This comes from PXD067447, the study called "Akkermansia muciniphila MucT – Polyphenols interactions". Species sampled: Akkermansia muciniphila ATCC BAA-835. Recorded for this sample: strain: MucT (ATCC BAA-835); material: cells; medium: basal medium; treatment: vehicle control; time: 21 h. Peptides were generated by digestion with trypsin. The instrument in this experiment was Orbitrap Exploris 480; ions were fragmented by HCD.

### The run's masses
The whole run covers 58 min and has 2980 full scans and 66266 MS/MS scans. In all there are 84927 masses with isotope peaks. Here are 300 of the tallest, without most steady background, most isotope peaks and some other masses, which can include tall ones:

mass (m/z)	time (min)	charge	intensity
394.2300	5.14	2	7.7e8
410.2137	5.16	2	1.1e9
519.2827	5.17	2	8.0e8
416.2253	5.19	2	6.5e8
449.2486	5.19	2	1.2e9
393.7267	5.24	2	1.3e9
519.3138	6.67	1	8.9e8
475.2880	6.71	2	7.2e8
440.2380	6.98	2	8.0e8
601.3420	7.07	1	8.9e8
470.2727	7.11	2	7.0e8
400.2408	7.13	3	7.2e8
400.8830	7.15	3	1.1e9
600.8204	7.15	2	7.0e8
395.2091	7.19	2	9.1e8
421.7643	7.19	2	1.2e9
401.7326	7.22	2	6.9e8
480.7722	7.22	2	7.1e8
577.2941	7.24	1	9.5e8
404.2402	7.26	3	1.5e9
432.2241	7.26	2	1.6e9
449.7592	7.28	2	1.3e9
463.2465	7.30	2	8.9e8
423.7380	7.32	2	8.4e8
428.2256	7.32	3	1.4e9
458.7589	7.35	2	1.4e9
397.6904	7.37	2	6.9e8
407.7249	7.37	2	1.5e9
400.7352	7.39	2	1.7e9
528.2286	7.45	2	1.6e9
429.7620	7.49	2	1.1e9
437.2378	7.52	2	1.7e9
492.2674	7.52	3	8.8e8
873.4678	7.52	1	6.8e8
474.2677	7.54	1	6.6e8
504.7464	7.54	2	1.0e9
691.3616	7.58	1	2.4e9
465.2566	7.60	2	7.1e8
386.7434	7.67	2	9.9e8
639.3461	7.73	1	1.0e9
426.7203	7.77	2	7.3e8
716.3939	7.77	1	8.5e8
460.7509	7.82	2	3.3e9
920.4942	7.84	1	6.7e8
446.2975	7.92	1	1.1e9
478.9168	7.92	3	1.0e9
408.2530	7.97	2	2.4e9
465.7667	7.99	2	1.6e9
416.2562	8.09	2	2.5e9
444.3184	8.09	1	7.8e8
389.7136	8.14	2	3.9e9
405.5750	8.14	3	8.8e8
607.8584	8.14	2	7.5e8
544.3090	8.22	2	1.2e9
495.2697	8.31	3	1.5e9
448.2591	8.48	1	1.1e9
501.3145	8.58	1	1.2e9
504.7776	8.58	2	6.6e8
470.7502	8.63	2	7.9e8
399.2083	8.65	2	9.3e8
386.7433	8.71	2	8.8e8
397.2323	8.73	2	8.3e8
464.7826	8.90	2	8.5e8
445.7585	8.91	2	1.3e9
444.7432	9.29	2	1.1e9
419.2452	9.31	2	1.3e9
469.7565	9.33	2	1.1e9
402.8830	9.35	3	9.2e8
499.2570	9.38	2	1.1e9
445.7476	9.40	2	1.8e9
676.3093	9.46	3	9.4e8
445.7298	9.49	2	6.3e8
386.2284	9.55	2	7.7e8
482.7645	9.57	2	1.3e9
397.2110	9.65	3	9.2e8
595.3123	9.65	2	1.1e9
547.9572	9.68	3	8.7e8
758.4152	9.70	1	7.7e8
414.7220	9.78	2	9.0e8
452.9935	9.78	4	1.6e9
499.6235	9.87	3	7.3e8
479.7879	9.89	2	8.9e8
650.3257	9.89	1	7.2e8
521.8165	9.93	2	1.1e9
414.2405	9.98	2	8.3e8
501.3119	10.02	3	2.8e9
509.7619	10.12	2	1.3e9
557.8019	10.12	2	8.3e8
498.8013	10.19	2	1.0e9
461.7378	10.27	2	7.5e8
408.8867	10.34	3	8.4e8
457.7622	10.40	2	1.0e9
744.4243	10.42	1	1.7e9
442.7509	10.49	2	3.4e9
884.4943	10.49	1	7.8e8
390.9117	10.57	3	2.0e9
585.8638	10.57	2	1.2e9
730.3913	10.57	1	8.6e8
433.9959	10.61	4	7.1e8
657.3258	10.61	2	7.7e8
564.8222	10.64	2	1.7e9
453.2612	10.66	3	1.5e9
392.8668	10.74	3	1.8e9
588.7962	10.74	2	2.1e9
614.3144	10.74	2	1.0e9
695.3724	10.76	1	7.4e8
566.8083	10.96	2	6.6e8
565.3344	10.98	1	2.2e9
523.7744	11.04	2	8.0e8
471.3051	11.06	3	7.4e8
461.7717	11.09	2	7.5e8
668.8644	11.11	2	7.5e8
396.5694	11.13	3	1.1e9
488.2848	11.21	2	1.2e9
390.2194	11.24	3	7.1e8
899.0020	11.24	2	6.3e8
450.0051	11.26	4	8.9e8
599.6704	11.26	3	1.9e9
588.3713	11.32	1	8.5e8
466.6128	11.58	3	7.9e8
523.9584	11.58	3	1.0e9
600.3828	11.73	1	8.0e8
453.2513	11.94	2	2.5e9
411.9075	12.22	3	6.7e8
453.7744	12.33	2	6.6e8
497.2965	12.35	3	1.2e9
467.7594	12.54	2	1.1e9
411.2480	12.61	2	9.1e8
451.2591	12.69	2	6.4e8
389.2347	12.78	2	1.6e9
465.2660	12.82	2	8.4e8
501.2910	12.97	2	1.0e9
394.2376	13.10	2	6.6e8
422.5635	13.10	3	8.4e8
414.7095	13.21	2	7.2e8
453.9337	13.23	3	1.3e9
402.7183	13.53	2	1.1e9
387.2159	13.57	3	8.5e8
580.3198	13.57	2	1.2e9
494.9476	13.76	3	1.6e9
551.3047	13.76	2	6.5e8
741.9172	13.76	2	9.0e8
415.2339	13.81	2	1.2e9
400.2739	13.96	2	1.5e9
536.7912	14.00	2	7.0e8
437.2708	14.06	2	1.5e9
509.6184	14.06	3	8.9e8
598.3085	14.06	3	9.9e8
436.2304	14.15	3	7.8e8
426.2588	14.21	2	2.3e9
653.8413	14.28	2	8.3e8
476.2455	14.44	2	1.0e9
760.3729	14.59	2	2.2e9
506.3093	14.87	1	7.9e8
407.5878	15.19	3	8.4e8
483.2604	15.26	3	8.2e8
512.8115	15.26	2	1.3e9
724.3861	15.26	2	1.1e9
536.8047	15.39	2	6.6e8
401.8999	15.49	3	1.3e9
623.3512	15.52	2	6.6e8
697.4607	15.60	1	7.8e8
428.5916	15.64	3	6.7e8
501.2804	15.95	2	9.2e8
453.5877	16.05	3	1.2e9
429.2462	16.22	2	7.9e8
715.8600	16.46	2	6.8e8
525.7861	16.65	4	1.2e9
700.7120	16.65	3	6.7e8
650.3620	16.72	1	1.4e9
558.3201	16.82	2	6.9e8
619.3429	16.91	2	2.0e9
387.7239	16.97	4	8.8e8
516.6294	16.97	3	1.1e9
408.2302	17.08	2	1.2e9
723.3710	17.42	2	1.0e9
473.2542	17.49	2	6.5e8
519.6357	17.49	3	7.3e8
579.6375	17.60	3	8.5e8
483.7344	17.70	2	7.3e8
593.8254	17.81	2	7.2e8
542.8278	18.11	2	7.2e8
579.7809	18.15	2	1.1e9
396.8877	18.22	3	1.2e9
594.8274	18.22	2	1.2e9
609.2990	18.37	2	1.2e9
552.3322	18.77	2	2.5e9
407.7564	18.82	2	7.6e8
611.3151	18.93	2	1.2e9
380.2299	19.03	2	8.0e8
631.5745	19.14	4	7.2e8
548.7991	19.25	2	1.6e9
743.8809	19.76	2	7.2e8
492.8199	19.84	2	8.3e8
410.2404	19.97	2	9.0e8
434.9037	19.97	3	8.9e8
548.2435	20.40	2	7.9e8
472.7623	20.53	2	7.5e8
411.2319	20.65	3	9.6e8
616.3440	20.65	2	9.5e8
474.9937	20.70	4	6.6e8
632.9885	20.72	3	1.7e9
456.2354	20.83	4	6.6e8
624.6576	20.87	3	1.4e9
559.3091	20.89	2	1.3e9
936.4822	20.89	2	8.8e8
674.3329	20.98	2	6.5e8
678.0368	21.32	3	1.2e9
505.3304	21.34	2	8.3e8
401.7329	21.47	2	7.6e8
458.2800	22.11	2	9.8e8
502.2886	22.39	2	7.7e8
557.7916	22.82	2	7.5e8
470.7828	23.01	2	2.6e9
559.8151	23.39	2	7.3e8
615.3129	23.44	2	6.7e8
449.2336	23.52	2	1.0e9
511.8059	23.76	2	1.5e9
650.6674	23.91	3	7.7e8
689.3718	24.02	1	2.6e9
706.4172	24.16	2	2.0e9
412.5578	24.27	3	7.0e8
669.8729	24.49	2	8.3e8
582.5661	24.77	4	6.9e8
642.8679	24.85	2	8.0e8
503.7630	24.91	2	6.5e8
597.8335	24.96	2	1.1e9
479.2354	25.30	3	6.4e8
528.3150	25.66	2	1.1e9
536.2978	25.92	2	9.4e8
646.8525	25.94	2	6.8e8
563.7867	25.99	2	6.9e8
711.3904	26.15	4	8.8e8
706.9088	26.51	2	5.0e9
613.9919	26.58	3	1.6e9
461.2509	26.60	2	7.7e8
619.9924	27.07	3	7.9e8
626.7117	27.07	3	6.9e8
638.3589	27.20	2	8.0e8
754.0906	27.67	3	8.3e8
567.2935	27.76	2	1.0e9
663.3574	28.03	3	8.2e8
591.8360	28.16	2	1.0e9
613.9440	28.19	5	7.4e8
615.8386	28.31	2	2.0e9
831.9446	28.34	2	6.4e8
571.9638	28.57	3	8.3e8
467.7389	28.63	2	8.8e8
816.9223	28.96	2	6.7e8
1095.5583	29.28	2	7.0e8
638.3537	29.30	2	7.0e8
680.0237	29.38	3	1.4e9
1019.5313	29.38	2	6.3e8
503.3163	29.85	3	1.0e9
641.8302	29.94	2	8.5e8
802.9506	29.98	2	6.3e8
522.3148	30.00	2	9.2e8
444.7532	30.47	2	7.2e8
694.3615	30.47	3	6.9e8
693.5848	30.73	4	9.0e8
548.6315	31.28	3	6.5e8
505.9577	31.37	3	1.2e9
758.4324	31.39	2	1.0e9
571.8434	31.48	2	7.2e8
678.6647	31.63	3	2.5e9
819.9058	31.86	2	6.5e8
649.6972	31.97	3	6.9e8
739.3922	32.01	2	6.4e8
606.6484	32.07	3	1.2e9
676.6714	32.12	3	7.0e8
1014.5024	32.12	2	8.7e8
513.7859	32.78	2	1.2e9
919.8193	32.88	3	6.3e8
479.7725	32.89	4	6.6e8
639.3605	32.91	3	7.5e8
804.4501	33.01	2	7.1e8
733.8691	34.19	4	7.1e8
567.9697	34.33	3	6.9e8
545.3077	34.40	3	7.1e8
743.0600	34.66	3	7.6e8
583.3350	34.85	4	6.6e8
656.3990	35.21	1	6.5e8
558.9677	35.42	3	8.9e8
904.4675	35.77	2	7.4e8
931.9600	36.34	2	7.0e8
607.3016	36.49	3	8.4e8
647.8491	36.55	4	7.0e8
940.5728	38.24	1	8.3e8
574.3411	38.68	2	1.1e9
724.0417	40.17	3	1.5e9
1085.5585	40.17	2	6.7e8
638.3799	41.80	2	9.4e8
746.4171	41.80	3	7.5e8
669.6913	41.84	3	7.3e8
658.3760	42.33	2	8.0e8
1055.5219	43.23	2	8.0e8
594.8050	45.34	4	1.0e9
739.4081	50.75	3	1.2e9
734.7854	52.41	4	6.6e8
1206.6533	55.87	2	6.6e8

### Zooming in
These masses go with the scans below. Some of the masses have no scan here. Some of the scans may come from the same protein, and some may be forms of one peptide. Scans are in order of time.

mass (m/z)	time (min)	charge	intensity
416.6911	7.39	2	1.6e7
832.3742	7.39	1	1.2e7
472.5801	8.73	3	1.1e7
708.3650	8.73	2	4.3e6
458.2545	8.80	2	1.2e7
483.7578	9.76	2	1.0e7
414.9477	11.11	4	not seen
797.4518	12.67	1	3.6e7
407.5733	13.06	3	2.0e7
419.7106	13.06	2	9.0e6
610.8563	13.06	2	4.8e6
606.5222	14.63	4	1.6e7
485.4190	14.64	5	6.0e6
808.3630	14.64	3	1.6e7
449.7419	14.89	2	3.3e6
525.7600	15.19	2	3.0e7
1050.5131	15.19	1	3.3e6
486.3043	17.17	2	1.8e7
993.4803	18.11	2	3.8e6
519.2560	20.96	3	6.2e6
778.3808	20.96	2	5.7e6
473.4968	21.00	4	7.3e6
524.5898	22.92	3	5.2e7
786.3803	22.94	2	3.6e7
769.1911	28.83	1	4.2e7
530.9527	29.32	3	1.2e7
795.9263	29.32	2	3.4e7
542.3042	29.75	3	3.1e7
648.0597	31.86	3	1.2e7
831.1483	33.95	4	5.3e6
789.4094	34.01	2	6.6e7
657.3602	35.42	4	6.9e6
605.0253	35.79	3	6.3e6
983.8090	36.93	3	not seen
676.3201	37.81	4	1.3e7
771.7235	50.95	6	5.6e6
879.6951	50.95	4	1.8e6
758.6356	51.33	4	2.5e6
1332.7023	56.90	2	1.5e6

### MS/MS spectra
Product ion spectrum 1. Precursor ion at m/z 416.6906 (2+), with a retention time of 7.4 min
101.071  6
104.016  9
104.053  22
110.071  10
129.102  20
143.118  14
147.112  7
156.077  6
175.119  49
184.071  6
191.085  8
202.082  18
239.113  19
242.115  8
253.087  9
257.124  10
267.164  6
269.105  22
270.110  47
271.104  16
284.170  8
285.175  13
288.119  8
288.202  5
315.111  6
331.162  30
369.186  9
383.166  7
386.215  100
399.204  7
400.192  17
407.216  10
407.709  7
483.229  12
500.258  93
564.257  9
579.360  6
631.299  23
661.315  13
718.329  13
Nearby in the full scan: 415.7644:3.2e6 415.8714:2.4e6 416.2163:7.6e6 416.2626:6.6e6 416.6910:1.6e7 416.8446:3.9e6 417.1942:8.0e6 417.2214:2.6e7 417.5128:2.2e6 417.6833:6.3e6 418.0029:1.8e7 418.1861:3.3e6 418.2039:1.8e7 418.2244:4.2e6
Labelled peaks:
  175.119 y1
  386.215 y3
  500.258 y4
  631.299 y5
  718.329 y6
  202.082 b3
  369.186 y3-NH3
  483.229 y4-NH3
  184.071 b3-H2O
  315.111 b4-H2O
  104.053 imm. M
Match: GGSMNPNR - confident
Protein: Sulfatase (Amuc_1755, B2UML7)

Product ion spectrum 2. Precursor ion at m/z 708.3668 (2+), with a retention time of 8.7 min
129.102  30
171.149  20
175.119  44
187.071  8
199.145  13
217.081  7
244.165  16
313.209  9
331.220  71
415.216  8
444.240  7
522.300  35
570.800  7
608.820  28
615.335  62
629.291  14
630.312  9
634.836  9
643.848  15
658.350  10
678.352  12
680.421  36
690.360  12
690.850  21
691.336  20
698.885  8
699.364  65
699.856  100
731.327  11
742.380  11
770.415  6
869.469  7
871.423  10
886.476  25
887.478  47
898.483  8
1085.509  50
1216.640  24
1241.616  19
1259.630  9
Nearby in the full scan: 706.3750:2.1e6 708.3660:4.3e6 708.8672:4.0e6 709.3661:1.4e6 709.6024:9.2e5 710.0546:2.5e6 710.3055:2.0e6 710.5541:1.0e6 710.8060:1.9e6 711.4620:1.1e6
Labelled peaks:
  175.119 y1
  331.220 y2
  522.300 y8^2+
  615.335 y10^2+
  187.071 b2
  629.291 b6
  742.380 b7
  871.423 b8
  1085.509 b10
  1241.616 b11
  313.209 y2-H2O
  770.415 y6-NH3
  898.483 y7-NH3
  699.364 prec-H2O^2+
  699.856 prec-NH3^2+
Match: GEGEKQIEVDRR - confident
Protein: GTPase HflX (hflX, B2UPE7)

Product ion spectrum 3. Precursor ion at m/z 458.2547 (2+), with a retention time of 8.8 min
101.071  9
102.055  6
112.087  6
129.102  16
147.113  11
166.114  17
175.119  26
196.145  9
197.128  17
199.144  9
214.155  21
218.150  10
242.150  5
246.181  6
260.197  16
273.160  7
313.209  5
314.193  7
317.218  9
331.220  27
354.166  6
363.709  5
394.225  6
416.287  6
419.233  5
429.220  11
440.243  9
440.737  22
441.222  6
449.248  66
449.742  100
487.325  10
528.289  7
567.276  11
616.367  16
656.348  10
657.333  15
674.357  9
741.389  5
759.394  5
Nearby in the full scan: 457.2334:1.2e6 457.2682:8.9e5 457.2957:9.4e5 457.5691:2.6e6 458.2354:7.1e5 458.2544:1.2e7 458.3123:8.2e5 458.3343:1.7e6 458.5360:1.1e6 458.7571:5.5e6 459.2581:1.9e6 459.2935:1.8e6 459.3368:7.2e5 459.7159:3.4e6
Relative to scan 2, this peptide measures about 500.22 Da lighter. Recurring here: scan 2's y1 and y2. Moved by the same mass: scan 2's b7 to 242.150 (b2 here), b11 to 741.389 (b6 here).
Labelled peaks:
  175.119 y1
  331.220 y2
  273.160 y4^2+
  674.357 y5
  394.225 y6^2+
  242.150 b2
  741.389 b6
  313.209 y2-H2O
  314.193 y2-NH3
  429.220 y3-NH3
  528.289 y4-NH3
  656.348 y5-H2O
  657.333 y5-NH3
  354.166 b3-NH3
  567.276 b5-H2O
  101.071 a1
  214.155 a2
  449.248 prec-H2O^2+
  449.742 prec-NH3^2+
  102.055 imm. E
  112.087 imm. R-NH3
Match: QIEVDRR - confident
Protein: GTPase HflX (hflX, B2UPE7)
Likely co-fragmented peptide: DGQEAVVAK, charge 2, m/z 458.74; its peaks: y1 147.113, y2 218.150, y3 317.218, y4 416.287, y5 487.325, y6 616.367

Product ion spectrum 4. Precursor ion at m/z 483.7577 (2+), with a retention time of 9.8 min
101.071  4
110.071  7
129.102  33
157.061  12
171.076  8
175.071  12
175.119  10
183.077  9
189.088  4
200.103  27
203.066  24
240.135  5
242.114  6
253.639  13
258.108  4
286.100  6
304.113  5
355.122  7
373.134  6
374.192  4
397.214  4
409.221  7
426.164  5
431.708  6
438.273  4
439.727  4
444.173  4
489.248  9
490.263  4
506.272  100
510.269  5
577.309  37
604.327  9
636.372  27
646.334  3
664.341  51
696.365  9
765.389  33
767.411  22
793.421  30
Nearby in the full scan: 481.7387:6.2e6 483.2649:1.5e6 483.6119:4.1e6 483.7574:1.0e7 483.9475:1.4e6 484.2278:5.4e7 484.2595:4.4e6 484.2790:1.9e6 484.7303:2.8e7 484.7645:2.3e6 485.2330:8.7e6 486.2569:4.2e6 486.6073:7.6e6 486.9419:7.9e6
Labelled peaks:
  438.273 y3
  636.372 y5
  767.411 y6
  200.103 b2
  129.102 y1-H2O
  439.727 y7-NH3^2+
  183.077 b2-NH3
  101.071 imm. Q
Match: AQMPTYKK - fairly confident
Protein: Sulfatase (Amuc_1755, B2UML7)
Likely co-fragmented peptide: SDTSAPAYR, charge 2, m/z 484.23; its peaks: y1 175.119, b2 203.066, b3 304.113, y3 409.221, y4 506.272, y5 577.309, y6 664.341, y7 765.389

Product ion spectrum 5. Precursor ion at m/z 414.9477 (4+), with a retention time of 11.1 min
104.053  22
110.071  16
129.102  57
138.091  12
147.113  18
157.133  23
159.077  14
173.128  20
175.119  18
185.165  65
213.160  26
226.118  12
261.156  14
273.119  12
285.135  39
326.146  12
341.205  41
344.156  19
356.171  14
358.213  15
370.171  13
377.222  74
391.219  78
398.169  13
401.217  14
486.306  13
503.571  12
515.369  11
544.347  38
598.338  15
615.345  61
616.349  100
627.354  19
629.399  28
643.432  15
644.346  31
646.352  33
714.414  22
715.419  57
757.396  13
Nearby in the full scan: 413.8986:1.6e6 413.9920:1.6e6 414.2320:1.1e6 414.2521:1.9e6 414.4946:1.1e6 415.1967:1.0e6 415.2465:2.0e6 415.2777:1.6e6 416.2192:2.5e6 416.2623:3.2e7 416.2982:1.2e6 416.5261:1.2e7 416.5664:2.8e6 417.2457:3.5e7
Labelled peaks:
  147.113 y1
  261.156 y3
  129.102 y1-H2O
  344.156 y9-NH3^2+
  104.053 imm. M
  110.071 imm. H
Match: MWNHLDRQGGGSGGGK - tentative
Protein: GTPase HflX (hflX, B2UPE7), if the peptide is right

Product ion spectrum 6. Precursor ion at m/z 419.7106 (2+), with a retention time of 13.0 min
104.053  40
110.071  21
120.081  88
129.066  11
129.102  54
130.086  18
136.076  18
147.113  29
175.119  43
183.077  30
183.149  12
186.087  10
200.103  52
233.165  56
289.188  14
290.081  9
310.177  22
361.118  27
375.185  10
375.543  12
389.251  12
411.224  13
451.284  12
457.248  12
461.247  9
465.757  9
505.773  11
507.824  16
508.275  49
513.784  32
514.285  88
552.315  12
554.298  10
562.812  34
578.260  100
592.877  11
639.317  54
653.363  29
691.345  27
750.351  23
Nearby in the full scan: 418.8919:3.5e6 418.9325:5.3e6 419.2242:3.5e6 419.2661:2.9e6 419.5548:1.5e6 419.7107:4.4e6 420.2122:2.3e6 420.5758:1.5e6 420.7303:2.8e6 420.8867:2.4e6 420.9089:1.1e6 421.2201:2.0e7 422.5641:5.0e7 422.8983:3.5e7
Compared with scan 4, this peptide measures about 128.09 Da lighter. Recurring here: scan 4's b2. Shifted by that mass: scan 4's y3 to 310.177 (y2 here), y5 to 508.275 (y4 here), y6 to 639.317 (y5 here).
Labelled peaks:
  147.113 y1
  310.177 y2
  411.224 y3
  508.275 y4
  639.317 y5
  200.103 b2
  129.102 y1-H2O
  130.086 y1-NH3
  750.351 y6-NH3
  375.185 y6-H2O^2+
  183.077 b2-NH3
  104.053 imm. M
  136.076 imm. Y
Match: AQMPTYK - confident
Protein: Sulfatase (Amuc_1755, B2UML7)

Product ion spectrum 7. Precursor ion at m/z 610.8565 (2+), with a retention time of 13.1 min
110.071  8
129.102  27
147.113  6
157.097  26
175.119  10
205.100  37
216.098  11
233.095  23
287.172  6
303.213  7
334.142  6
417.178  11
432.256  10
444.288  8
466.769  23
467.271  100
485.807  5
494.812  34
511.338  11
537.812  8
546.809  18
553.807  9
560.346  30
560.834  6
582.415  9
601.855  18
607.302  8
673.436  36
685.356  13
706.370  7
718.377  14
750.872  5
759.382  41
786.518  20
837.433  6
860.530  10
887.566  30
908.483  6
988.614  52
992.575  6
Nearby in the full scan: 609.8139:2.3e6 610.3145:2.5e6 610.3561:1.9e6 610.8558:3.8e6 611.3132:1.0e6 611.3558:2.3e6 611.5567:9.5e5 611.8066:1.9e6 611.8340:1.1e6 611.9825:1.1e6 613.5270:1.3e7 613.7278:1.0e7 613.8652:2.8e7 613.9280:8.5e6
Labelled peaks:
  147.113 y1
  303.213 y2
  432.256 y3
  560.346 y4
  673.436 y5
  786.518 y6
  887.566 y7
  444.288 y7^2+
  988.614 y8
  494.812 y8^2+
  233.095 b2
  334.142 b3
  129.102 y1-H2O
  485.807 y8-H2O^2+
  417.178 b4-H2O
  205.100 a2
  601.855 prec-H2O^2+
Match: TMTTLLKERK - confident
Protein: Sulfatase (Amuc_1755, B2UML7)

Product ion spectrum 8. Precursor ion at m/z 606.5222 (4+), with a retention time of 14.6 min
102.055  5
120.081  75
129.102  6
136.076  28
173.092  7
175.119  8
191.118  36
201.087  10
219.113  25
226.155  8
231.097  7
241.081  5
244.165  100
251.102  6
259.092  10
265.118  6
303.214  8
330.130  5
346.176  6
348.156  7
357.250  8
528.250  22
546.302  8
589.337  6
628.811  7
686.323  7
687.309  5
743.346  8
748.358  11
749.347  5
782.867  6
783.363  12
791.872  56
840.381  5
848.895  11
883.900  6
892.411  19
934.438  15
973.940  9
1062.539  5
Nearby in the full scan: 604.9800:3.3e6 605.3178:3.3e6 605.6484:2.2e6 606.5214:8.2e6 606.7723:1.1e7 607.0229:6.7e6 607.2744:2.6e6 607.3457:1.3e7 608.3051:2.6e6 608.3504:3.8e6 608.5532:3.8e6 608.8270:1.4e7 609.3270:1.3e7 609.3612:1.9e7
Labelled peaks:
  175.119 y1
  303.214 y2
  546.302 y4
  748.358 y6
  934.438 y7
  1062.539 y8
  628.811 y10^2+
  686.323 y11^2+
  743.346 y12^2+
  791.872 y13^2+
  528.250 y13^3+
  848.895 y14^2+
  892.411 y15^2+
  973.940 y16^2+
  219.113 b2
  348.156 b3
  782.867 y13-H2O^2+
  783.363 y13-NH3^2+
  840.381 y14-NH3^2+
  883.900 y15-NH3^2+
  191.118 a2
  173.092 internal AE-CO
  201.087 internal AE
  231.097 internal EE-CO
  241.081 internal EE-H2O
  251.102 internal YS
  259.092 internal EE
  330.130 internal AEE
  102.055 imm. E
  120.081 imm. F
  136.076 imm. Y
Match: FAEEYSNPNDGHKWSDNEKR - confident
Protein: Sulfatase (Amuc_1755, B2UML7)

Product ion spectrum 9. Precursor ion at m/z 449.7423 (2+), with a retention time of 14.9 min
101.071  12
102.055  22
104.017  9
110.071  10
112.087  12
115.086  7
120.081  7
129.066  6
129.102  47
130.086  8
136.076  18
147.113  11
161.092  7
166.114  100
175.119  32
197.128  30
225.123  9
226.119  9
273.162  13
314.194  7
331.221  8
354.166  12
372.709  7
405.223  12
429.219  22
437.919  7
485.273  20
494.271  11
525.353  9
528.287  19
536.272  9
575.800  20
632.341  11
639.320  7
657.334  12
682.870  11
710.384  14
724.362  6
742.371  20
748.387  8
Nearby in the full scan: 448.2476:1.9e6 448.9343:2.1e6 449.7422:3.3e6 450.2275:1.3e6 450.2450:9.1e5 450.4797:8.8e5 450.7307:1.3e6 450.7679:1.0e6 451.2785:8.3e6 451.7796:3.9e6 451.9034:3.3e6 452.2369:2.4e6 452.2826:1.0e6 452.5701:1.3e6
Relative to scan 3, the neutral mass is about 17.02 Da lighter. The peaks in common include scan 3's y1, y2 and y4^2+. Moved by the same mass: that scan's b2 to 225.123, b6 to 724.362.
Labelled peaks:
  175.119 y1
  331.221 y2
  273.162 y4^2+
  225.123 b2
  354.166 b3
  724.362 b6
  314.194 y2-NH3
  429.219 y3-NH3
  528.287 y4-NH3
  657.334 y5-NH3
  197.128 a2
  101.071 imm. Q
  102.055 imm. E
  112.087 imm. R-NH3
Match: [Gln->pyro-Glu]-QIEVDRR - fairly confident
Protein: GTPase HflX (hflX, B2UPE7)

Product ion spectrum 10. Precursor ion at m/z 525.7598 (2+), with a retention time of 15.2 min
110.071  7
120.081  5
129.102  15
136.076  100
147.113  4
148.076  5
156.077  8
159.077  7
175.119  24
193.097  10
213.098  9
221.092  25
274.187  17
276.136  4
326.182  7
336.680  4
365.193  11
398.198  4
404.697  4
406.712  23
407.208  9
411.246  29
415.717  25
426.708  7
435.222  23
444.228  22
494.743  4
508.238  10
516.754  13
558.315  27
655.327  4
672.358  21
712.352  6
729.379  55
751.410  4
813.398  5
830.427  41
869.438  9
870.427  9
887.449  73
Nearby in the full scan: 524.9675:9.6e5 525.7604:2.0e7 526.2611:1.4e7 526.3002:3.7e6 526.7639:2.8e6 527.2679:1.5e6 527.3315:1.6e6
Labelled peaks:
  175.119 y1
  274.187 y2
  411.246 y3
  558.315 y4
  672.358 y5
  336.680 y5^2+
  729.379 y6
  365.193 y6^2+
  830.427 y7
  415.717 y7^2+
  887.449 y8
  444.228 y8^2+
  221.092 b2
  655.327 y5-NH3
  712.352 y6-NH3
  813.398 y7-NH3
  406.712 y7-H2O^2+
  407.208 y7-NH3^2+
  869.438 y8-H2O
  870.427 y8-NH3
  435.222 y8-H2O^2+
  193.097 a2
  516.754 prec-H2O^2+
  159.077 internal GT
  110.071 imm. H
  120.081 imm. F
  136.076 imm. Y
Match: YGTGNFHVR - confident
Protein: Sulfatase (Amuc_1755, B2UML7)

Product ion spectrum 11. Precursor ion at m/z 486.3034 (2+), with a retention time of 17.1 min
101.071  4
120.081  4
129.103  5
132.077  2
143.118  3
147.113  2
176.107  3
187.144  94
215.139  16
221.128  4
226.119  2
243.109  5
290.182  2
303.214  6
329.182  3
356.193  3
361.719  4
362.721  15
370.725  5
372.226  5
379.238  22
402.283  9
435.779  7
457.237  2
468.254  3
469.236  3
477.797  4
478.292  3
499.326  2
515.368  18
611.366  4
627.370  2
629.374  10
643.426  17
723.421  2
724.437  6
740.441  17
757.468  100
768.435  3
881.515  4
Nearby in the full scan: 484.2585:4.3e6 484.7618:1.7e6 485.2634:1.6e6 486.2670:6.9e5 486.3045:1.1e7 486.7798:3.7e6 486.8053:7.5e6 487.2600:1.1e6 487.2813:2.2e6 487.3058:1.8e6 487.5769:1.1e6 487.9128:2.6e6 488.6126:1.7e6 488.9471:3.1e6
Labelled peaks: nothing assigned
Match: unknown

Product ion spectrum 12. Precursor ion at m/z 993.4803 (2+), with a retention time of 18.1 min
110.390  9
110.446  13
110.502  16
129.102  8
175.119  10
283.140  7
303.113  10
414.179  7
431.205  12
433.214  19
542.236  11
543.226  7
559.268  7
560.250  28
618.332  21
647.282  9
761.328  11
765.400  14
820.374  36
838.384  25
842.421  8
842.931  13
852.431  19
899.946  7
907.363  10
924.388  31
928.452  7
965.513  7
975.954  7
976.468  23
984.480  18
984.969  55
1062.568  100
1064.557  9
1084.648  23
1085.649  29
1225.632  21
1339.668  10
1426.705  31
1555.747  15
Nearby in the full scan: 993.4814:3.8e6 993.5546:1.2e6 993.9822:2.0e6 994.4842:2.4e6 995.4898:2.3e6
Labelled peaks:
  175.119 y1
  433.214 y4
  618.332 y6
  765.400 y7
  852.431 y8
  965.513 y9
  1062.568 y10
  1225.632 y11
  1339.668 y12
  1426.705 y13
  1555.747 y14
  842.421 y15^2+
  303.113 b3
  431.205 b4
  560.250 b5
  647.282 b6
  761.328 b7
  924.388 b8
  414.179 b4-NH3
  542.236 b5-H2O
  543.226 b5-NH3
  907.363 b8-NH3
  984.480 prec-H2O^2+
  984.969 prec-NH3^2+
Match: MGNKESNYPLSFGKGSNR - confident
Protein: Sulfatase (Amuc_1755, B2UML7)

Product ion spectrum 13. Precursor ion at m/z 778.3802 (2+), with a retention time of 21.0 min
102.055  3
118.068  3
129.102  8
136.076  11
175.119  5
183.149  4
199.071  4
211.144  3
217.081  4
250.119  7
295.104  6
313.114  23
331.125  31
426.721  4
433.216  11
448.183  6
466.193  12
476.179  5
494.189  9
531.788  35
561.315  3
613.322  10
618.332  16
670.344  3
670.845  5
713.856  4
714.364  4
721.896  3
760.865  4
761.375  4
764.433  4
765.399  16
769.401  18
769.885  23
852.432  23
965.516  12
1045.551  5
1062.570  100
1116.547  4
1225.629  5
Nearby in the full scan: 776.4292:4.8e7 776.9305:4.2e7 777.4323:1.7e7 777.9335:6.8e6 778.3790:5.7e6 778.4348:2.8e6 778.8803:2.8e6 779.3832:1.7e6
Against scan 12, this peptide measures about 430.20 Da lighter. Recurring here: that scan's y1, y4, y6, y7, y8, y9, y10 and y11. Moved by the same mass: that scan's b6 to 217.081 (b2 here), b7 to 331.125 (b3 here), b8 to 494.189 (b4 here).
Labelled peaks:
  175.119 y1
  433.216 y4
  561.315 y5
  618.332 y6
  765.399 y7
  852.432 y8
  426.721 y8^2+
  965.516 y9
  1062.570 y10
  531.788 y10^2+
  1225.629 y11
  613.322 y11^2+
  670.344 y12^2+
  713.856 y13^2+
  217.081 b2
  331.125 b3
  494.189 b4
  1045.551 y10-NH3
  199.071 b2-H2O
  313.114 b3-H2O
  476.179 b4-H2O
  102.055 a1
  466.193 a4
  183.149 internal PL-CO
  211.144 internal PL
  136.076 imm. Y
  670.845 y12^2+ M+1
Match: ESNYPLSFGKGSNR - confident
Protein: Sulfatase (Amuc_1755, B2UML7)

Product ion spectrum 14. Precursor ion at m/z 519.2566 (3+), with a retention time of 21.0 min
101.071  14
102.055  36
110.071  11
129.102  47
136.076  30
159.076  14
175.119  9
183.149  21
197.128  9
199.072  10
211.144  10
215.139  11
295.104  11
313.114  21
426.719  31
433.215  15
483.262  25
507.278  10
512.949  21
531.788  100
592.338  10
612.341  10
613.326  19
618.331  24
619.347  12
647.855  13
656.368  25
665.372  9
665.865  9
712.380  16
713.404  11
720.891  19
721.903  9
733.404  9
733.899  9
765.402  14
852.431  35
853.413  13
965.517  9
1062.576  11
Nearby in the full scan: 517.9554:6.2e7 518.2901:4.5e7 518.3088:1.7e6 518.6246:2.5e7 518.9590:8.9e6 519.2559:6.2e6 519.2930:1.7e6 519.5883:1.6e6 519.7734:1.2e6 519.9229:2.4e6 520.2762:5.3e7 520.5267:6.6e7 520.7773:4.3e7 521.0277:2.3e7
The same neutral mass as scan 13, in a different charge state and at about the same time. Shared peaks include scan 13's y6, y7, y8, y8^2+, y9, y10, y10^2+ and y11^2+.
Labelled peaks:
  175.119 y1
  433.215 y4
  618.331 y6
  765.402 y7
  852.431 y8
  426.719 y8^2+
  965.517 y9
  483.262 y9^2+
  1062.576 y10
  531.788 y10^2+
  613.326 y11^2+
  199.072 b2-H2O
  313.114 b3-H2O
  102.055 a1
  183.149 internal PL-CO
  211.144 internal PL
  136.076 imm. Y
Match: ESNYPLSFGKGSNR - confident
Protein: Sulfatase (Amuc_1755, B2UML7)

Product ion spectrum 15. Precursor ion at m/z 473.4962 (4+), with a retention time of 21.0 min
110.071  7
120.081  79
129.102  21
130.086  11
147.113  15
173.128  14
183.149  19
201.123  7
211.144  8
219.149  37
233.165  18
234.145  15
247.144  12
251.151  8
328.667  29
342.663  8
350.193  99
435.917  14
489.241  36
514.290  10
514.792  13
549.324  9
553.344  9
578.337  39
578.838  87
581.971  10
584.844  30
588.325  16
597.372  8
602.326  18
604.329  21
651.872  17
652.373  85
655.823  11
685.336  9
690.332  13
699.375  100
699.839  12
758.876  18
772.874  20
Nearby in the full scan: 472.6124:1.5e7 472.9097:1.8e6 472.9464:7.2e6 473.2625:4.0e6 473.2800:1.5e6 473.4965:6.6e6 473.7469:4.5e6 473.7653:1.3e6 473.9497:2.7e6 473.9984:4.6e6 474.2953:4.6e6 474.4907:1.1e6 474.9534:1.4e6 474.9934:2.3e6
Labelled peaks:
  147.113 y1
  234.145 y2
  604.329 y10^2+
  581.971 y14^3+
  342.663 b5^2+
  655.823 b10^2+
  772.874 b12^2+
  129.102 y1-H2O
  130.086 y1-NH3
  690.332 b11-H2O^2+
  110.071 imm. H
  120.081 imm. F
Match: FNREHPRPFESFISK - fairly confident
Protein: Polysaccharide pyruvyl transferase domain-containing protein (Amuc_2095, B2UPM6)

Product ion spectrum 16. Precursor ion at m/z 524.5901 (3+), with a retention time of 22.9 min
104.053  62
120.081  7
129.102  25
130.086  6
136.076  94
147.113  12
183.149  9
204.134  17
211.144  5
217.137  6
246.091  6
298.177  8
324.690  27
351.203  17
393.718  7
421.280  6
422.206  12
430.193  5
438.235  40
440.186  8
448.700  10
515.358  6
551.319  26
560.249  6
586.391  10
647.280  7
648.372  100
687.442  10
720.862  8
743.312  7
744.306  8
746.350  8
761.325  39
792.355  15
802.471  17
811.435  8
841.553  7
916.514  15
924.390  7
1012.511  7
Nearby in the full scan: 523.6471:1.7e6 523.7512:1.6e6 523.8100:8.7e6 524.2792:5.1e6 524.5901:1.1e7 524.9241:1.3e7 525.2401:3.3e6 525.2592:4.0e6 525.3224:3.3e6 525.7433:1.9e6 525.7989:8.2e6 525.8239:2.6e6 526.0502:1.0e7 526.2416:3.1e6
Against scan 12, this peptide measures about 414.20 Da lighter. The peaks in common include that scan's b5, b6, b7 and b8. Shifted by that mass: scan 12's y6 to 204.134 (y2 here), y7 to 351.203 (y3 here), y8 to 438.235 (y4 here), y9 to 551.319 (y5 here), y10 to 648.372 (y6 here).
Labelled peaks:
  147.113 y1
  204.134 y2
  351.203 y3
  438.235 y4
  551.319 y5
  648.372 y6
  324.690 y6^2+
  811.435 y7
  1012.511 y9
  720.862 y13^2+
  560.249 b5
  647.280 b6
  761.325 b7
  924.390 b8
  129.102 y1-H2O
  130.086 y1-NH3
  743.312 b7-H2O
  183.149 internal PL-CO
  211.144 internal PL
  298.177 internal PLS
  104.053 imm. M
  120.081 imm. F
  136.076 imm. Y
Match: MGNKESNYPLSFGK - confident
Protein: Sulfatase (Amuc_1755, B2UML7)
Likely co-fragmented peptide: MNDTAAAILK, charge 2, m/z 524.28; its peaks: b2 246.091, y5 515.358, y6 586.391, y7 687.442, y8 802.471, y9 916.514

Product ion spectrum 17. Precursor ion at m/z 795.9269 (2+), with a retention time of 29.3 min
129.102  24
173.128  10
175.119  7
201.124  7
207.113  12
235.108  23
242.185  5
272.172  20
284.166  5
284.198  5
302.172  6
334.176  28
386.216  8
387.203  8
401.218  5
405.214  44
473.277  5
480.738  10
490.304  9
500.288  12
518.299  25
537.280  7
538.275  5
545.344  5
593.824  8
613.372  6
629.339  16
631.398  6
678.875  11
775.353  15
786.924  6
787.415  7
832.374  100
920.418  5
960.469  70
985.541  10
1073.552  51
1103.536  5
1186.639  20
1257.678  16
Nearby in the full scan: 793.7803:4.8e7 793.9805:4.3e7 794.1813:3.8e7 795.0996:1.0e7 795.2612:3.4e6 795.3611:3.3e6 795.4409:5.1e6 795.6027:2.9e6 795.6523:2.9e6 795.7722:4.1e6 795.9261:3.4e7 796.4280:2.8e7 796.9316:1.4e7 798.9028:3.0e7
Labelled peaks:
  175.119 y1
  386.216 y3
  775.353 y7
  832.374 y8
  960.469 y9
  480.738 y9^2+
  1073.552 y10
  537.280 y10^2+
  1186.639 y11
  593.824 y11^2+
  1257.678 y12
  629.339 y12^2+
  678.875 y13^2+
  235.108 b2
  334.176 b3
  405.214 b4
  518.299 b5
  387.203 b4-H2O
  500.288 b5-H2O
  613.372 b6-H2O
  207.113 a2
  490.304 a5
  786.924 prec-H2O^2+
  787.415 prec-NH3^2+
  242.185 internal LK
  284.198 internal VAL
Match: SFVALLKGGSMNPNR - confident
Protein: Sulfatase (Amuc_1755, B2UML7)

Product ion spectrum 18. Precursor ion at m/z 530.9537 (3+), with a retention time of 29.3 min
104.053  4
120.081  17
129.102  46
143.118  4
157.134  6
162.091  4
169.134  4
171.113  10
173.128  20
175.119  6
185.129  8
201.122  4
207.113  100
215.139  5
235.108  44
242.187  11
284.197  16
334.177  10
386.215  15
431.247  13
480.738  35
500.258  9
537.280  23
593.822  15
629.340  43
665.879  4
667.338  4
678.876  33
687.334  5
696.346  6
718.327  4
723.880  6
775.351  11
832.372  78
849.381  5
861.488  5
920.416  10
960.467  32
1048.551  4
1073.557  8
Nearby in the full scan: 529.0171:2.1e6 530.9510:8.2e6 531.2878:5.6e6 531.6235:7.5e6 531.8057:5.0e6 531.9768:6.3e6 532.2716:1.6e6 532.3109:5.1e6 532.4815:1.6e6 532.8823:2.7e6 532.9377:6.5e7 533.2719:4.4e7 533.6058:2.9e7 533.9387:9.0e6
The same neutral mass as scan 17, in a different charge state and at about the same time. Shared peaks include scan 17's y8, y9, y9^2+, y10, y10^2+, y11^2+, y12^2+ and y13^2+.
Labelled peaks:
  175.119 y1
  386.215 y3
  500.258 y4
  718.327 y6
  775.351 y7
  832.372 y8
  960.467 y9
  480.738 y9^2+
  1073.557 y10
  537.280 y10^2+
  593.822 y11^2+
  629.340 y12^2+
  678.876 y13^2+
  235.108 b2
  334.177 b3
  207.113 a2
  143.118 internal VA-CO
  157.134 internal AL-CO
  171.113 internal VA
  185.129 internal AL
  242.187 internal LK
  284.197 internal VAL
  104.053 imm. M
  120.081 imm. F
Match: SFVALLKGGSMNPNR - confident
Protein: Sulfatase (Amuc_1755, B2UML7)

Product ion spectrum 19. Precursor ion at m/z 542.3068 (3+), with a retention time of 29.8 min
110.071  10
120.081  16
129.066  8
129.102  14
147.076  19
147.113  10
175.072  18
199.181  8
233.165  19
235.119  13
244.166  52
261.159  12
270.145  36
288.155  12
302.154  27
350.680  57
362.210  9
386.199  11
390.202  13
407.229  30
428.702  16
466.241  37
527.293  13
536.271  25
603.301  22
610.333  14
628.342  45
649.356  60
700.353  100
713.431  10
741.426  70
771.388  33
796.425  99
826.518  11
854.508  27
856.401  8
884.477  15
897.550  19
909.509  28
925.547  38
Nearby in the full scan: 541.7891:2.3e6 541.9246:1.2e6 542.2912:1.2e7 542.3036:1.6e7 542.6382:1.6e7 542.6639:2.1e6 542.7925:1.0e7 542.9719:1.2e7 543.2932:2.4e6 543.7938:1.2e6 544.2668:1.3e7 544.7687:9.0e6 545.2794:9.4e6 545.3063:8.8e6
Labelled peaks:
  466.241 y4
  603.301 y5
  302.154 y5^2+
  700.353 y6
  350.680 y6^2+
  771.388 y7
  386.199 y7^2+
  884.477 y8
  527.293 b5
  628.342 b6
  741.426 b7
  854.508 b8
  925.547 b9
  610.333 b6-H2O
  362.210 b7-H2O^2+
  713.431 a7
  826.518 a8
  897.550 a9
  129.066 internal GA
  235.119 internal PH
  110.071 imm. H
  120.081 imm. F
Match: RGALETLLAPHFSGR - fairly confident
Protein: GTPase HflX (hflX, B2UPE7)
Likely co-fragmented peptide: SSLFIEYPK, charge 2, m/z 542.29; its peaks: y1 147.113, b2 175.072, y2 244.166, b3 288.155, y3 407.229, y4 536.271, y5 649.356, y6 796.425, y7 909.509

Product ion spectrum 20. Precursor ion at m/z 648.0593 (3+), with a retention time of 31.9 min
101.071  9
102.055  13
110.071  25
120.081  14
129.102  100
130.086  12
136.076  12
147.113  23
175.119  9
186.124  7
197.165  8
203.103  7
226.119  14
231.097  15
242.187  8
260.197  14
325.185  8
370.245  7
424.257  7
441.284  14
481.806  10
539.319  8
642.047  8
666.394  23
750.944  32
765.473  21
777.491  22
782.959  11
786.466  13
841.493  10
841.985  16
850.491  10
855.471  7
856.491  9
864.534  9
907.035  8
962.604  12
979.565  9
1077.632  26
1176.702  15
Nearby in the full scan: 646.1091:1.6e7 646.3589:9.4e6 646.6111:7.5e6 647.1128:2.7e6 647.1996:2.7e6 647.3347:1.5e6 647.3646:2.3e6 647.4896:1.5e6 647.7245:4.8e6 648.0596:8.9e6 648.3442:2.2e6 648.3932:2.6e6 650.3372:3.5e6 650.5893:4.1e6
Labelled peaks:
  147.113 y1
  260.197 y2
  777.491 y7
  962.604 y9
  481.806 y9^2+
  1077.632 y10
  539.319 y10^2+
  1176.702 y11
  750.944 y14^2+
  786.466 y15^2+
  850.491 y16^2+
  907.035 y17^2+
  242.187 b2
  370.245 b3
  441.284 b4
  666.394 b6
  864.534 b8
  979.565 b9
  841.493 b16^2+
  129.102 y1-H2O
  130.086 y1-NH3
  841.985 y16-NH3^2+
  424.257 b4-NH3
  325.185 b6-NH3^2+
  642.047 prec-NH3^3+
  186.124 internal GK
  226.119 internal PQ
  101.071 imm. Q
  120.081 imm. F
Match: KIQAPQVVDGKSFVALLK via the M+1 peak - confident
Protein: Sulfatase (Amuc_1755, B2UML7)

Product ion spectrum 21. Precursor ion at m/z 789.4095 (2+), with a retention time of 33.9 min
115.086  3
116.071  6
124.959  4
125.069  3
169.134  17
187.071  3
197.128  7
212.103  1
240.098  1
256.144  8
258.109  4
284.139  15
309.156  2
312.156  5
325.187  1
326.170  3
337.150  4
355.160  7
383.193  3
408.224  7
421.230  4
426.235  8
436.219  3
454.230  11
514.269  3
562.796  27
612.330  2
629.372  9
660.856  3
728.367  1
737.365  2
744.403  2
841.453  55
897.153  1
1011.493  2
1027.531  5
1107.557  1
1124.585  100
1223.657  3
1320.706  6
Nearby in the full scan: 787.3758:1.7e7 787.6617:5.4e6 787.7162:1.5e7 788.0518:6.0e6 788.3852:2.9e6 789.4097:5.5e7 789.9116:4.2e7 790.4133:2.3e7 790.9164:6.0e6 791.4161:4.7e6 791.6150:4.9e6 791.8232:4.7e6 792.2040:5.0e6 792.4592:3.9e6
Labelled peaks:
  629.372 y6
  744.403 y7
  841.453 y8
  421.230 y8^2+
  1027.531 y9
  514.269 y9^2+
  1124.585 y10
  562.796 y10^2+
  1223.657 y11
  612.330 y11^2+
  1320.706 y12
  660.856 y12^2+
  187.071 b2
  258.109 b3
  355.160 b4
  454.230 b5
  737.365 b7
  1107.557 y10-NH3
  240.098 b3-H2O
  337.150 b4-H2O
  436.219 b5-H2O
  426.235 a5
  169.134 internal PV-CO
  197.128 internal PV
  256.144 internal PW-CO
  284.139 internal PW
  325.187 internal GAPV
Match: EGAPVPWPDQAAARL - confident
Protein: Sulfatase (Amuc_1755, B2UML7)

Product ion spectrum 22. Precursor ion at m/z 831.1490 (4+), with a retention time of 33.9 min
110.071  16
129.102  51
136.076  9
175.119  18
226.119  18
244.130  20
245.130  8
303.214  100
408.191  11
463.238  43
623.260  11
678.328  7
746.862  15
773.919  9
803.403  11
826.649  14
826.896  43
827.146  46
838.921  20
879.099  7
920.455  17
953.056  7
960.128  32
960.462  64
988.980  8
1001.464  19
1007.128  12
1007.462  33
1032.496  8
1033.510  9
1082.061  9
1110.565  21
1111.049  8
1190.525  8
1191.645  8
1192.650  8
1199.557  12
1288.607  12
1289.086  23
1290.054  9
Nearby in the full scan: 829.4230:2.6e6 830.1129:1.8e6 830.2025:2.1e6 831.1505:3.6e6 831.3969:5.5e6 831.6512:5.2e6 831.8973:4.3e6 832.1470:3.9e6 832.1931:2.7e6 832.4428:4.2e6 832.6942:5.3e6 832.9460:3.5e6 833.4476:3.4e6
Labelled peaks:
  175.119 y1
  303.214 y2
  463.238 y7^2+
  678.328 y11^2+
  746.862 y12^2+
  803.403 y13^2+
  838.921 y14^2+
  920.455 y15^2+
  988.980 y16^2+
  1032.496 y17^2+
  960.128 y23^3+
  1007.128 b25^3+
  826.649 prec-H2O^4+
  826.896 prec-NH3^4+
  244.130 internal DK
  245.130 internal PF
  408.191 internal PFY
  110.071 imm. H
  136.076 imm. Y
  827.146 prec-NH3^4+ M+1
  960.462 y23^3+ M+1
  1007.462 b25^3+ M+1
Match: EADKPFYLYMSHYAIHAPFDMRGYDKR - fairly confident
Protein: Sulfatase (Amuc_1755, B2UML7)

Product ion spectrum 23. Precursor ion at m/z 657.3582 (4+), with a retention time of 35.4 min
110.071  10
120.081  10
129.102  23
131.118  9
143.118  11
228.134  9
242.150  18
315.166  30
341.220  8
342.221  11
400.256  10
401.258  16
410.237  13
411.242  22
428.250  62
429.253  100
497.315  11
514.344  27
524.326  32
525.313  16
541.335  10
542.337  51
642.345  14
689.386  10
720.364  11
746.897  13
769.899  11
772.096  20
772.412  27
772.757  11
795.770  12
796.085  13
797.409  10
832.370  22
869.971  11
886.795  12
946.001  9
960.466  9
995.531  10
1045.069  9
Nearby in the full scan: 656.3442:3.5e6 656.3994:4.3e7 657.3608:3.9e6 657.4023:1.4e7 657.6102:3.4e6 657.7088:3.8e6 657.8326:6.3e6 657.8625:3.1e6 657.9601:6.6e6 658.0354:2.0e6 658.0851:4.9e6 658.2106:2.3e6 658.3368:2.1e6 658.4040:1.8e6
Labelled peaks:
  832.370 y8
  960.466 y9
  946.001 y18^2+
  995.531 y19^2+
  1045.069 y20^2+
  772.096 y22^3+
  795.770 y23^3+
  242.150 b2
  410.237 b4
  120.081 imm. F
Match: IQAPQVVDGKSFVALLKGGSMNPNR - fairly confident
Protein: Sulfatase (Amuc_1755, B2UML7)

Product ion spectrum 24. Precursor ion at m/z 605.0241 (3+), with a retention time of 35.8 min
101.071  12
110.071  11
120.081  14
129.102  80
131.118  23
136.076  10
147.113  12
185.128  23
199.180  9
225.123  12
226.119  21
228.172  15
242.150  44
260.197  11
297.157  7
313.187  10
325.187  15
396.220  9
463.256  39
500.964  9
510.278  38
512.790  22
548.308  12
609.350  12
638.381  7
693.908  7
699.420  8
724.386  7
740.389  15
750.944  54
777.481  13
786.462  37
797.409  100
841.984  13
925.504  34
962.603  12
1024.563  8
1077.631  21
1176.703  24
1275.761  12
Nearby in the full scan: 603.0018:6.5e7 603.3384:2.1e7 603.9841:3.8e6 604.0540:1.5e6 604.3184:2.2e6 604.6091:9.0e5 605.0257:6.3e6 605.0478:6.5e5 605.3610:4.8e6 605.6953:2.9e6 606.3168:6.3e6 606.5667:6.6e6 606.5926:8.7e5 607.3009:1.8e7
Compared with scan 23, the neutral mass is about 813.35 Da lighter. Recurring here: scan 23's b2. Shifted by that mass, divided by the ion's charge: that scan's y9 to 147.113 (y1 here), y20^2+ to 638.381 (y12^2+ here).
Labelled peaks:
  147.113 y1
  260.197 y2
  777.481 y7
  962.603 y9
  1077.631 y10
  1176.703 y11
  1275.761 y12
  638.381 y12^2+
  750.944 y14^2+
  500.964 y14^3+
  786.462 y15^2+
  242.150 b2
  313.187 b3
  129.102 y1-H2O
  693.908 y13-NH3^2+
  841.984 y16-NH3^2+
  225.123 b2-NH3
  510.278 b10-NH3^2+
  185.128 internal AL
  226.119 internal PQ
  297.157 internal QAP
  325.187 internal PQV
  101.071 imm. Q
  120.081 imm. F
Match: IQAPQVVDGKSFVALLK - confident
Protein: Sulfatase (Amuc_1755, B2UML7)

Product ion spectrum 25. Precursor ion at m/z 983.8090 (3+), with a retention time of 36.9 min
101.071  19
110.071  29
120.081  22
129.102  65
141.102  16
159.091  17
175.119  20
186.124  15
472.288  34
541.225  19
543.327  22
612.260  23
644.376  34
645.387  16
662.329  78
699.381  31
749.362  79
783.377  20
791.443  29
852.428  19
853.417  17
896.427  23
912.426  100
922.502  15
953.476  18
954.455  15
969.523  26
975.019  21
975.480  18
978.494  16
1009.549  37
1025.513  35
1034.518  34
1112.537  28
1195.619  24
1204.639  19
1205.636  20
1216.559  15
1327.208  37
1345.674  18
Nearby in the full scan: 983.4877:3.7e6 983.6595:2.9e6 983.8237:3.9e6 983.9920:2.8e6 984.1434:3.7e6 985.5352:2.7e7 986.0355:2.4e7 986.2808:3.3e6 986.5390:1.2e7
Labelled peaks:
  175.119 y1
  662.329 y6
  749.362 y7
  912.426 y8
  1025.513 y9
  1112.537 y10
  699.381 b6
  1009.549 b9
  1195.619 b10
  853.417 b16-H2O^2+
  110.071 imm. H
  120.081 imm. F
  159.091 imm. W
Match: SLLFHTPNVWGEGNGNNSLYSPSTAMR - fairly confident
Protein: Sulfatase (Amuc_1755, B2UML7)

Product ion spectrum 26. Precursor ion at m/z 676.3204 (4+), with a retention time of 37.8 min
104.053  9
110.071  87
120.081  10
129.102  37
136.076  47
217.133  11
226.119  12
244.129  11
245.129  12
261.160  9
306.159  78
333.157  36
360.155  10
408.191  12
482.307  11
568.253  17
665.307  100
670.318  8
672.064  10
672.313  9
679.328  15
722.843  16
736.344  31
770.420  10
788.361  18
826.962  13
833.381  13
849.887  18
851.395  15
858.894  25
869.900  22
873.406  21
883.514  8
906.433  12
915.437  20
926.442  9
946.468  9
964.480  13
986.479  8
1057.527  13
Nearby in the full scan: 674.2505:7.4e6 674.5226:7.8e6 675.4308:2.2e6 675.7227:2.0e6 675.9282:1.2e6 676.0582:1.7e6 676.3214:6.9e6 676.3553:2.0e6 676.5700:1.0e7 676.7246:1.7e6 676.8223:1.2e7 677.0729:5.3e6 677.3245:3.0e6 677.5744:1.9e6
Labelled peaks:
  306.159 y2
  568.253 y4
  665.307 y5
  333.157 y5^2+
  736.344 y6
  873.406 y7
  986.479 y8
  1057.527 y9
  679.328 y11^2+
  722.843 y12^2+
  788.361 y13^2+
  869.900 y14^2+
  926.442 y15^2+
  672.313 y16^3+
  851.395 b7
  964.480 b8
  858.894 b14^2+
  915.437 b15^2+
  670.318 b6-H2O
  833.381 b7-H2O
  946.468 b8-H2O
  849.887 b14-H2O^2+
  906.433 b15-H2O^2+
  672.064 prec-NH3^4+
  217.133 internal PF-CO
  244.129 internal DK
  245.129 internal PF
  360.155 internal PFD
  408.191 internal PFY
  104.053 imm. M
  110.071 imm. H
  120.081 imm. F
  136.076 imm. Y
Match: EADKPFYLYMSHYAIHAPFDMR - confident
Protein: Sulfatase (Amuc_1755, B2UML7)

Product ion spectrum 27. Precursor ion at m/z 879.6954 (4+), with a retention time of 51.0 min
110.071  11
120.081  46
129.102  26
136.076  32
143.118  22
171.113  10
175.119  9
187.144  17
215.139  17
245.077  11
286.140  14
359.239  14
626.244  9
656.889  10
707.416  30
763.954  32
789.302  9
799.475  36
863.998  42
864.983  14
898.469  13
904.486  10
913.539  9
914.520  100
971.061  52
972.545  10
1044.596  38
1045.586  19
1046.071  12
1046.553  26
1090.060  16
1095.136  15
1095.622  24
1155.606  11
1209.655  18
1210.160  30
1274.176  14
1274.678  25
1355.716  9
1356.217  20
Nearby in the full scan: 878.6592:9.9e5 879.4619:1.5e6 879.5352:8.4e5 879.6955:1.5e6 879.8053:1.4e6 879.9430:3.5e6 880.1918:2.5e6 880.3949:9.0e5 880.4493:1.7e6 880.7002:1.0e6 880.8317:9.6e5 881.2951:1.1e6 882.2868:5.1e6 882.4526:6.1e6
Labelled peaks:
  175.119 y1
  359.239 y3
  656.889 y11^2+
  707.416 y12^2+
  763.954 y13^2+
  799.475 y14^2+
  863.998 y15^2+
  914.520 y16^2+
  971.061 y17^2+
  1044.596 y18^2+
  1209.655 y21^2+
  1274.176 y22^2+
  1355.716 y23^2+
  171.113 b2
  286.140 b3
  626.244 b6-NH3
  789.302 b7-NH3
  143.118 a2
  187.144 internal LT-CO
  215.139 internal LT
  245.077 internal DE
  120.081 imm. F
  136.076 imm. Y
  1210.160 y21^2+ M+1
  1274.678 y22^2+ M+1
  1356.217 y23^2+ M+1
Match: GLDENNYYENDTFLTEALTQEALKRLDAIR - fairly confident
Protein: Sulfatase (Amuc_1755, B2UML7)

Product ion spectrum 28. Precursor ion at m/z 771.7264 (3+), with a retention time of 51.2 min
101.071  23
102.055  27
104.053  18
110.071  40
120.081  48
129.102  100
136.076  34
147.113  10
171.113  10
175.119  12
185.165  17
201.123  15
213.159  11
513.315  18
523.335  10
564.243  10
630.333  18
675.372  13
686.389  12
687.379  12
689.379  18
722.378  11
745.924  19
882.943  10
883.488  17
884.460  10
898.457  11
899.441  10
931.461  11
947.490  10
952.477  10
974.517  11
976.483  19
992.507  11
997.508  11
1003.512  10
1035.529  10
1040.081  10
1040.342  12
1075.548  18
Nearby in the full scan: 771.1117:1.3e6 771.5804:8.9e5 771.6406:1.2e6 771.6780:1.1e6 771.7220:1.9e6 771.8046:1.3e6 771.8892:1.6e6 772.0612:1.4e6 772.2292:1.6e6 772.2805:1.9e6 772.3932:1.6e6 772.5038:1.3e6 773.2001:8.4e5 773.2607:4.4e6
Labelled peaks: nothing assigned
Match: no confident match

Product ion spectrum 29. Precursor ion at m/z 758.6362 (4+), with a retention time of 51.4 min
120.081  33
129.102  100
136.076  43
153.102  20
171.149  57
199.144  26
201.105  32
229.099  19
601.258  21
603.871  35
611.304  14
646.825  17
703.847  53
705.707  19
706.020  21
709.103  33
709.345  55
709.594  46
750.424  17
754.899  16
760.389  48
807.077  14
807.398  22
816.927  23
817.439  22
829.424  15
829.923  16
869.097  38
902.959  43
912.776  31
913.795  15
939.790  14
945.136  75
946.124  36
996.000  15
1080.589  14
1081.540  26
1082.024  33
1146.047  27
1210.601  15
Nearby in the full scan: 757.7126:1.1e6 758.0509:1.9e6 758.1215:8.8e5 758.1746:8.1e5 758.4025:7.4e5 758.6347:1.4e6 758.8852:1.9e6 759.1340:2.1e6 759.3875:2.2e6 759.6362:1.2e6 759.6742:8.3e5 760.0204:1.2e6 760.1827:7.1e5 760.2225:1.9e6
Labelled peaks:
  611.304 y10^2+
  646.825 y11^2+
  703.847 y12^2+
  760.389 y13^2+
  816.927 y14^2+
  902.959 y16^2+
  996.000 y18^2+
  1081.540 y20^2+
  1146.047 y21^2+
  807.077 y22^3+
  869.097 y24^3+
  912.776 y25^3+
  945.136 y26^3+
  199.144 b2
  1210.601 b12-NH3
  171.149 a2
  201.105 internal PM-CO
  229.099 internal PM
Match: VVPMSVKEGNGEGDLLNACVEMLESRVR - fairly confident
Protein: GTPase HflX (hflX, B2UPE7)

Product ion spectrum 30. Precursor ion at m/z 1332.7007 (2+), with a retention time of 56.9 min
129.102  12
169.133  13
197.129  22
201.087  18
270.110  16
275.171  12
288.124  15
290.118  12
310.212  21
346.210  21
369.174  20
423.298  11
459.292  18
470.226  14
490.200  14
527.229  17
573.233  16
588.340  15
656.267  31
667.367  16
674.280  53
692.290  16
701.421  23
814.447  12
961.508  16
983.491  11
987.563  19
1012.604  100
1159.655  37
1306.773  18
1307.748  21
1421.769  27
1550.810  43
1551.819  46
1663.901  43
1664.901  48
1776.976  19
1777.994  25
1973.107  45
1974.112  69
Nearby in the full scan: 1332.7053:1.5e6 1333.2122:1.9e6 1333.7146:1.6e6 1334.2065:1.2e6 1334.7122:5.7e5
Labelled peaks:
  275.171 y3
  346.210 y4
  459.292 y5
  588.340 y6
  701.421 y7
  1012.604 y10
  1159.655 y11
  1421.769 y13
  1550.810 y14
  1663.901 y15
  1776.976 y16
  1973.107 y18
  201.087 b2
  288.124 b3
  490.200 b5
  692.290 b7
  129.102 y1-H2O
  270.110 b3-H2O
  369.174 b4-H2O
  573.233 b6-H2O
  674.280 b7-H2O
  983.491 b10-H2O
  169.133 internal PV-CO
  197.129 internal PV
  290.118 internal SVC
  310.212 internal PVI
  423.298 internal PVII
  667.367 internal PVIIED
  1551.819 y14 M+1
  1664.901 y15 M+1
  1777.994 y16 M+1
  1974.112 y18 M+1
Match: AESVCTTPVIIEDFFPTILEIAGAK - confident
Protein: Sulfatase (Amuc_1755, B2UML7)

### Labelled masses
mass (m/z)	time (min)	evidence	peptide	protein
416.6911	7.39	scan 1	GGSMNPNR	Sulfatase (B2UML7)
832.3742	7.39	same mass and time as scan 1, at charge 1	GGSMNPNR	Sulfatase (B2UML7)
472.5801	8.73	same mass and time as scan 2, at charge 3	GEGEKQIEVDRR	hflX
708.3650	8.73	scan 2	GEGEKQIEVDRR	hflX
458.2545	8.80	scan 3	QIEVDRR	hflX
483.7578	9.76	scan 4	AQMPTYKK	Sulfatase (B2UML7)
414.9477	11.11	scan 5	MWNHLDRQGGGSGGGK (uncertain)	hflX, if the peptide is right
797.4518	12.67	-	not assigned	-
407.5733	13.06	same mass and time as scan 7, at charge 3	TMTTLLKERK	Sulfatase (B2UML7)
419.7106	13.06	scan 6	AQMPTYK	Sulfatase (B2UML7)
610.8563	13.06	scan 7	TMTTLLKERK	Sulfatase (B2UML7)
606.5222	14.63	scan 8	FAEEYSNPNDGHKWSDNEKR	Sulfatase (B2UML7)
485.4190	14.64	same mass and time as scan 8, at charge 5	FAEEYSNPNDGHKWSDNEKR	Sulfatase (B2UML7)
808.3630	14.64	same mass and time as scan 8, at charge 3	FAEEYSNPNDGHKWSDNEKR	Sulfatase (B2UML7)
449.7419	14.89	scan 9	[Gln->pyro-Glu]-QIEVDRR	hflX
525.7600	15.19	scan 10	YGTGNFHVR	Sulfatase (B2UML7)
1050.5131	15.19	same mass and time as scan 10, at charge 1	YGTGNFHVR	Sulfatase (B2UML7)
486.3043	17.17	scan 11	not assigned	-
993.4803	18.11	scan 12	MGNKESNYPLSFGKGSNR	Sulfatase (B2UML7)
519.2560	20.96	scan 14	ESNYPLSFGKGSNR	Sulfatase (B2UML7)
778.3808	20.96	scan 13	ESNYPLSFGKGSNR	Sulfatase (B2UML7)
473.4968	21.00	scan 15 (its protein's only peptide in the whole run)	FNREHPRPFESFISK	Polysaccharide pyruvyl transferase domain-containing protein (B2UPM6) (rests on one peptide)
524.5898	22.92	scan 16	MGNKESNYPLSFGK	Sulfatase (B2UML7)
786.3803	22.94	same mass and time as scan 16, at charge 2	MGNKESNYPLSFGK	Sulfatase (B2UML7)
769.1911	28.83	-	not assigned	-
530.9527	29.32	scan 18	SFVALLKGGSMNPNR	Sulfatase (B2UML7)
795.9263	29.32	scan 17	SFVALLKGGSMNPNR	Sulfatase (B2UML7)
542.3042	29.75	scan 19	RGALETLLAPHFSGR	hflX
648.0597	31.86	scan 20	KIQAPQVVDGKSFVALLK via the M+1 peak	Sulfatase (B2UML7)
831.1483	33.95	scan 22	EADKPFYLYMSHYAIHAPFDMRGYDKR	Sulfatase (B2UML7)
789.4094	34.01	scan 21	EGAPVPWPDQAAARL	Sulfatase (B2UML7)
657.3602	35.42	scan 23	IQAPQVVDGKSFVALLKGGSMNPNR	Sulfatase (B2UML7)
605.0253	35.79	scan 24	IQAPQVVDGKSFVALLK	Sulfatase (B2UML7)
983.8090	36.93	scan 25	SLLFHTPNVWGEGNGNNSLYSPSTAMR	Sulfatase (B2UML7)
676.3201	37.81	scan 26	EADKPFYLYMSHYAIHAPFDMR	Sulfatase (B2UML7)
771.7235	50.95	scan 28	not assigned	-
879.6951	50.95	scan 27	GLDENNYYENDTFLTEALTQEALKRLDAIR	Sulfatase (B2UML7)
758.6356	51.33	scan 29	VVPMSVKEGNGEGDLLNACVEMLESRVR	hflX
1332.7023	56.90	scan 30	AESVCTTPVIIEDFFPTILEIAGAK	Sulfatase (B2UML7)

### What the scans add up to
- Scans 1, 4, 6, 7, 8, 10, 12, 13, 14, 16, 17, 18, 20, 21, 22, 23, 24, 25, 26, 27 and 30: 19 peptides of Sulfatase (Amuc_1755, B2UML7). These scans cover residues 233-271, 276-322, 367-384, 402-479, 523-540 and 548-562 of its 562 residues.
- Scans 2, 3, 9, 19 and 29: 4 peptides of GTPase HflX (hflX, B2UPE7). These scans cover residues 168-179 and 341-383 of its 437 residues. Scan 5 may belong here too.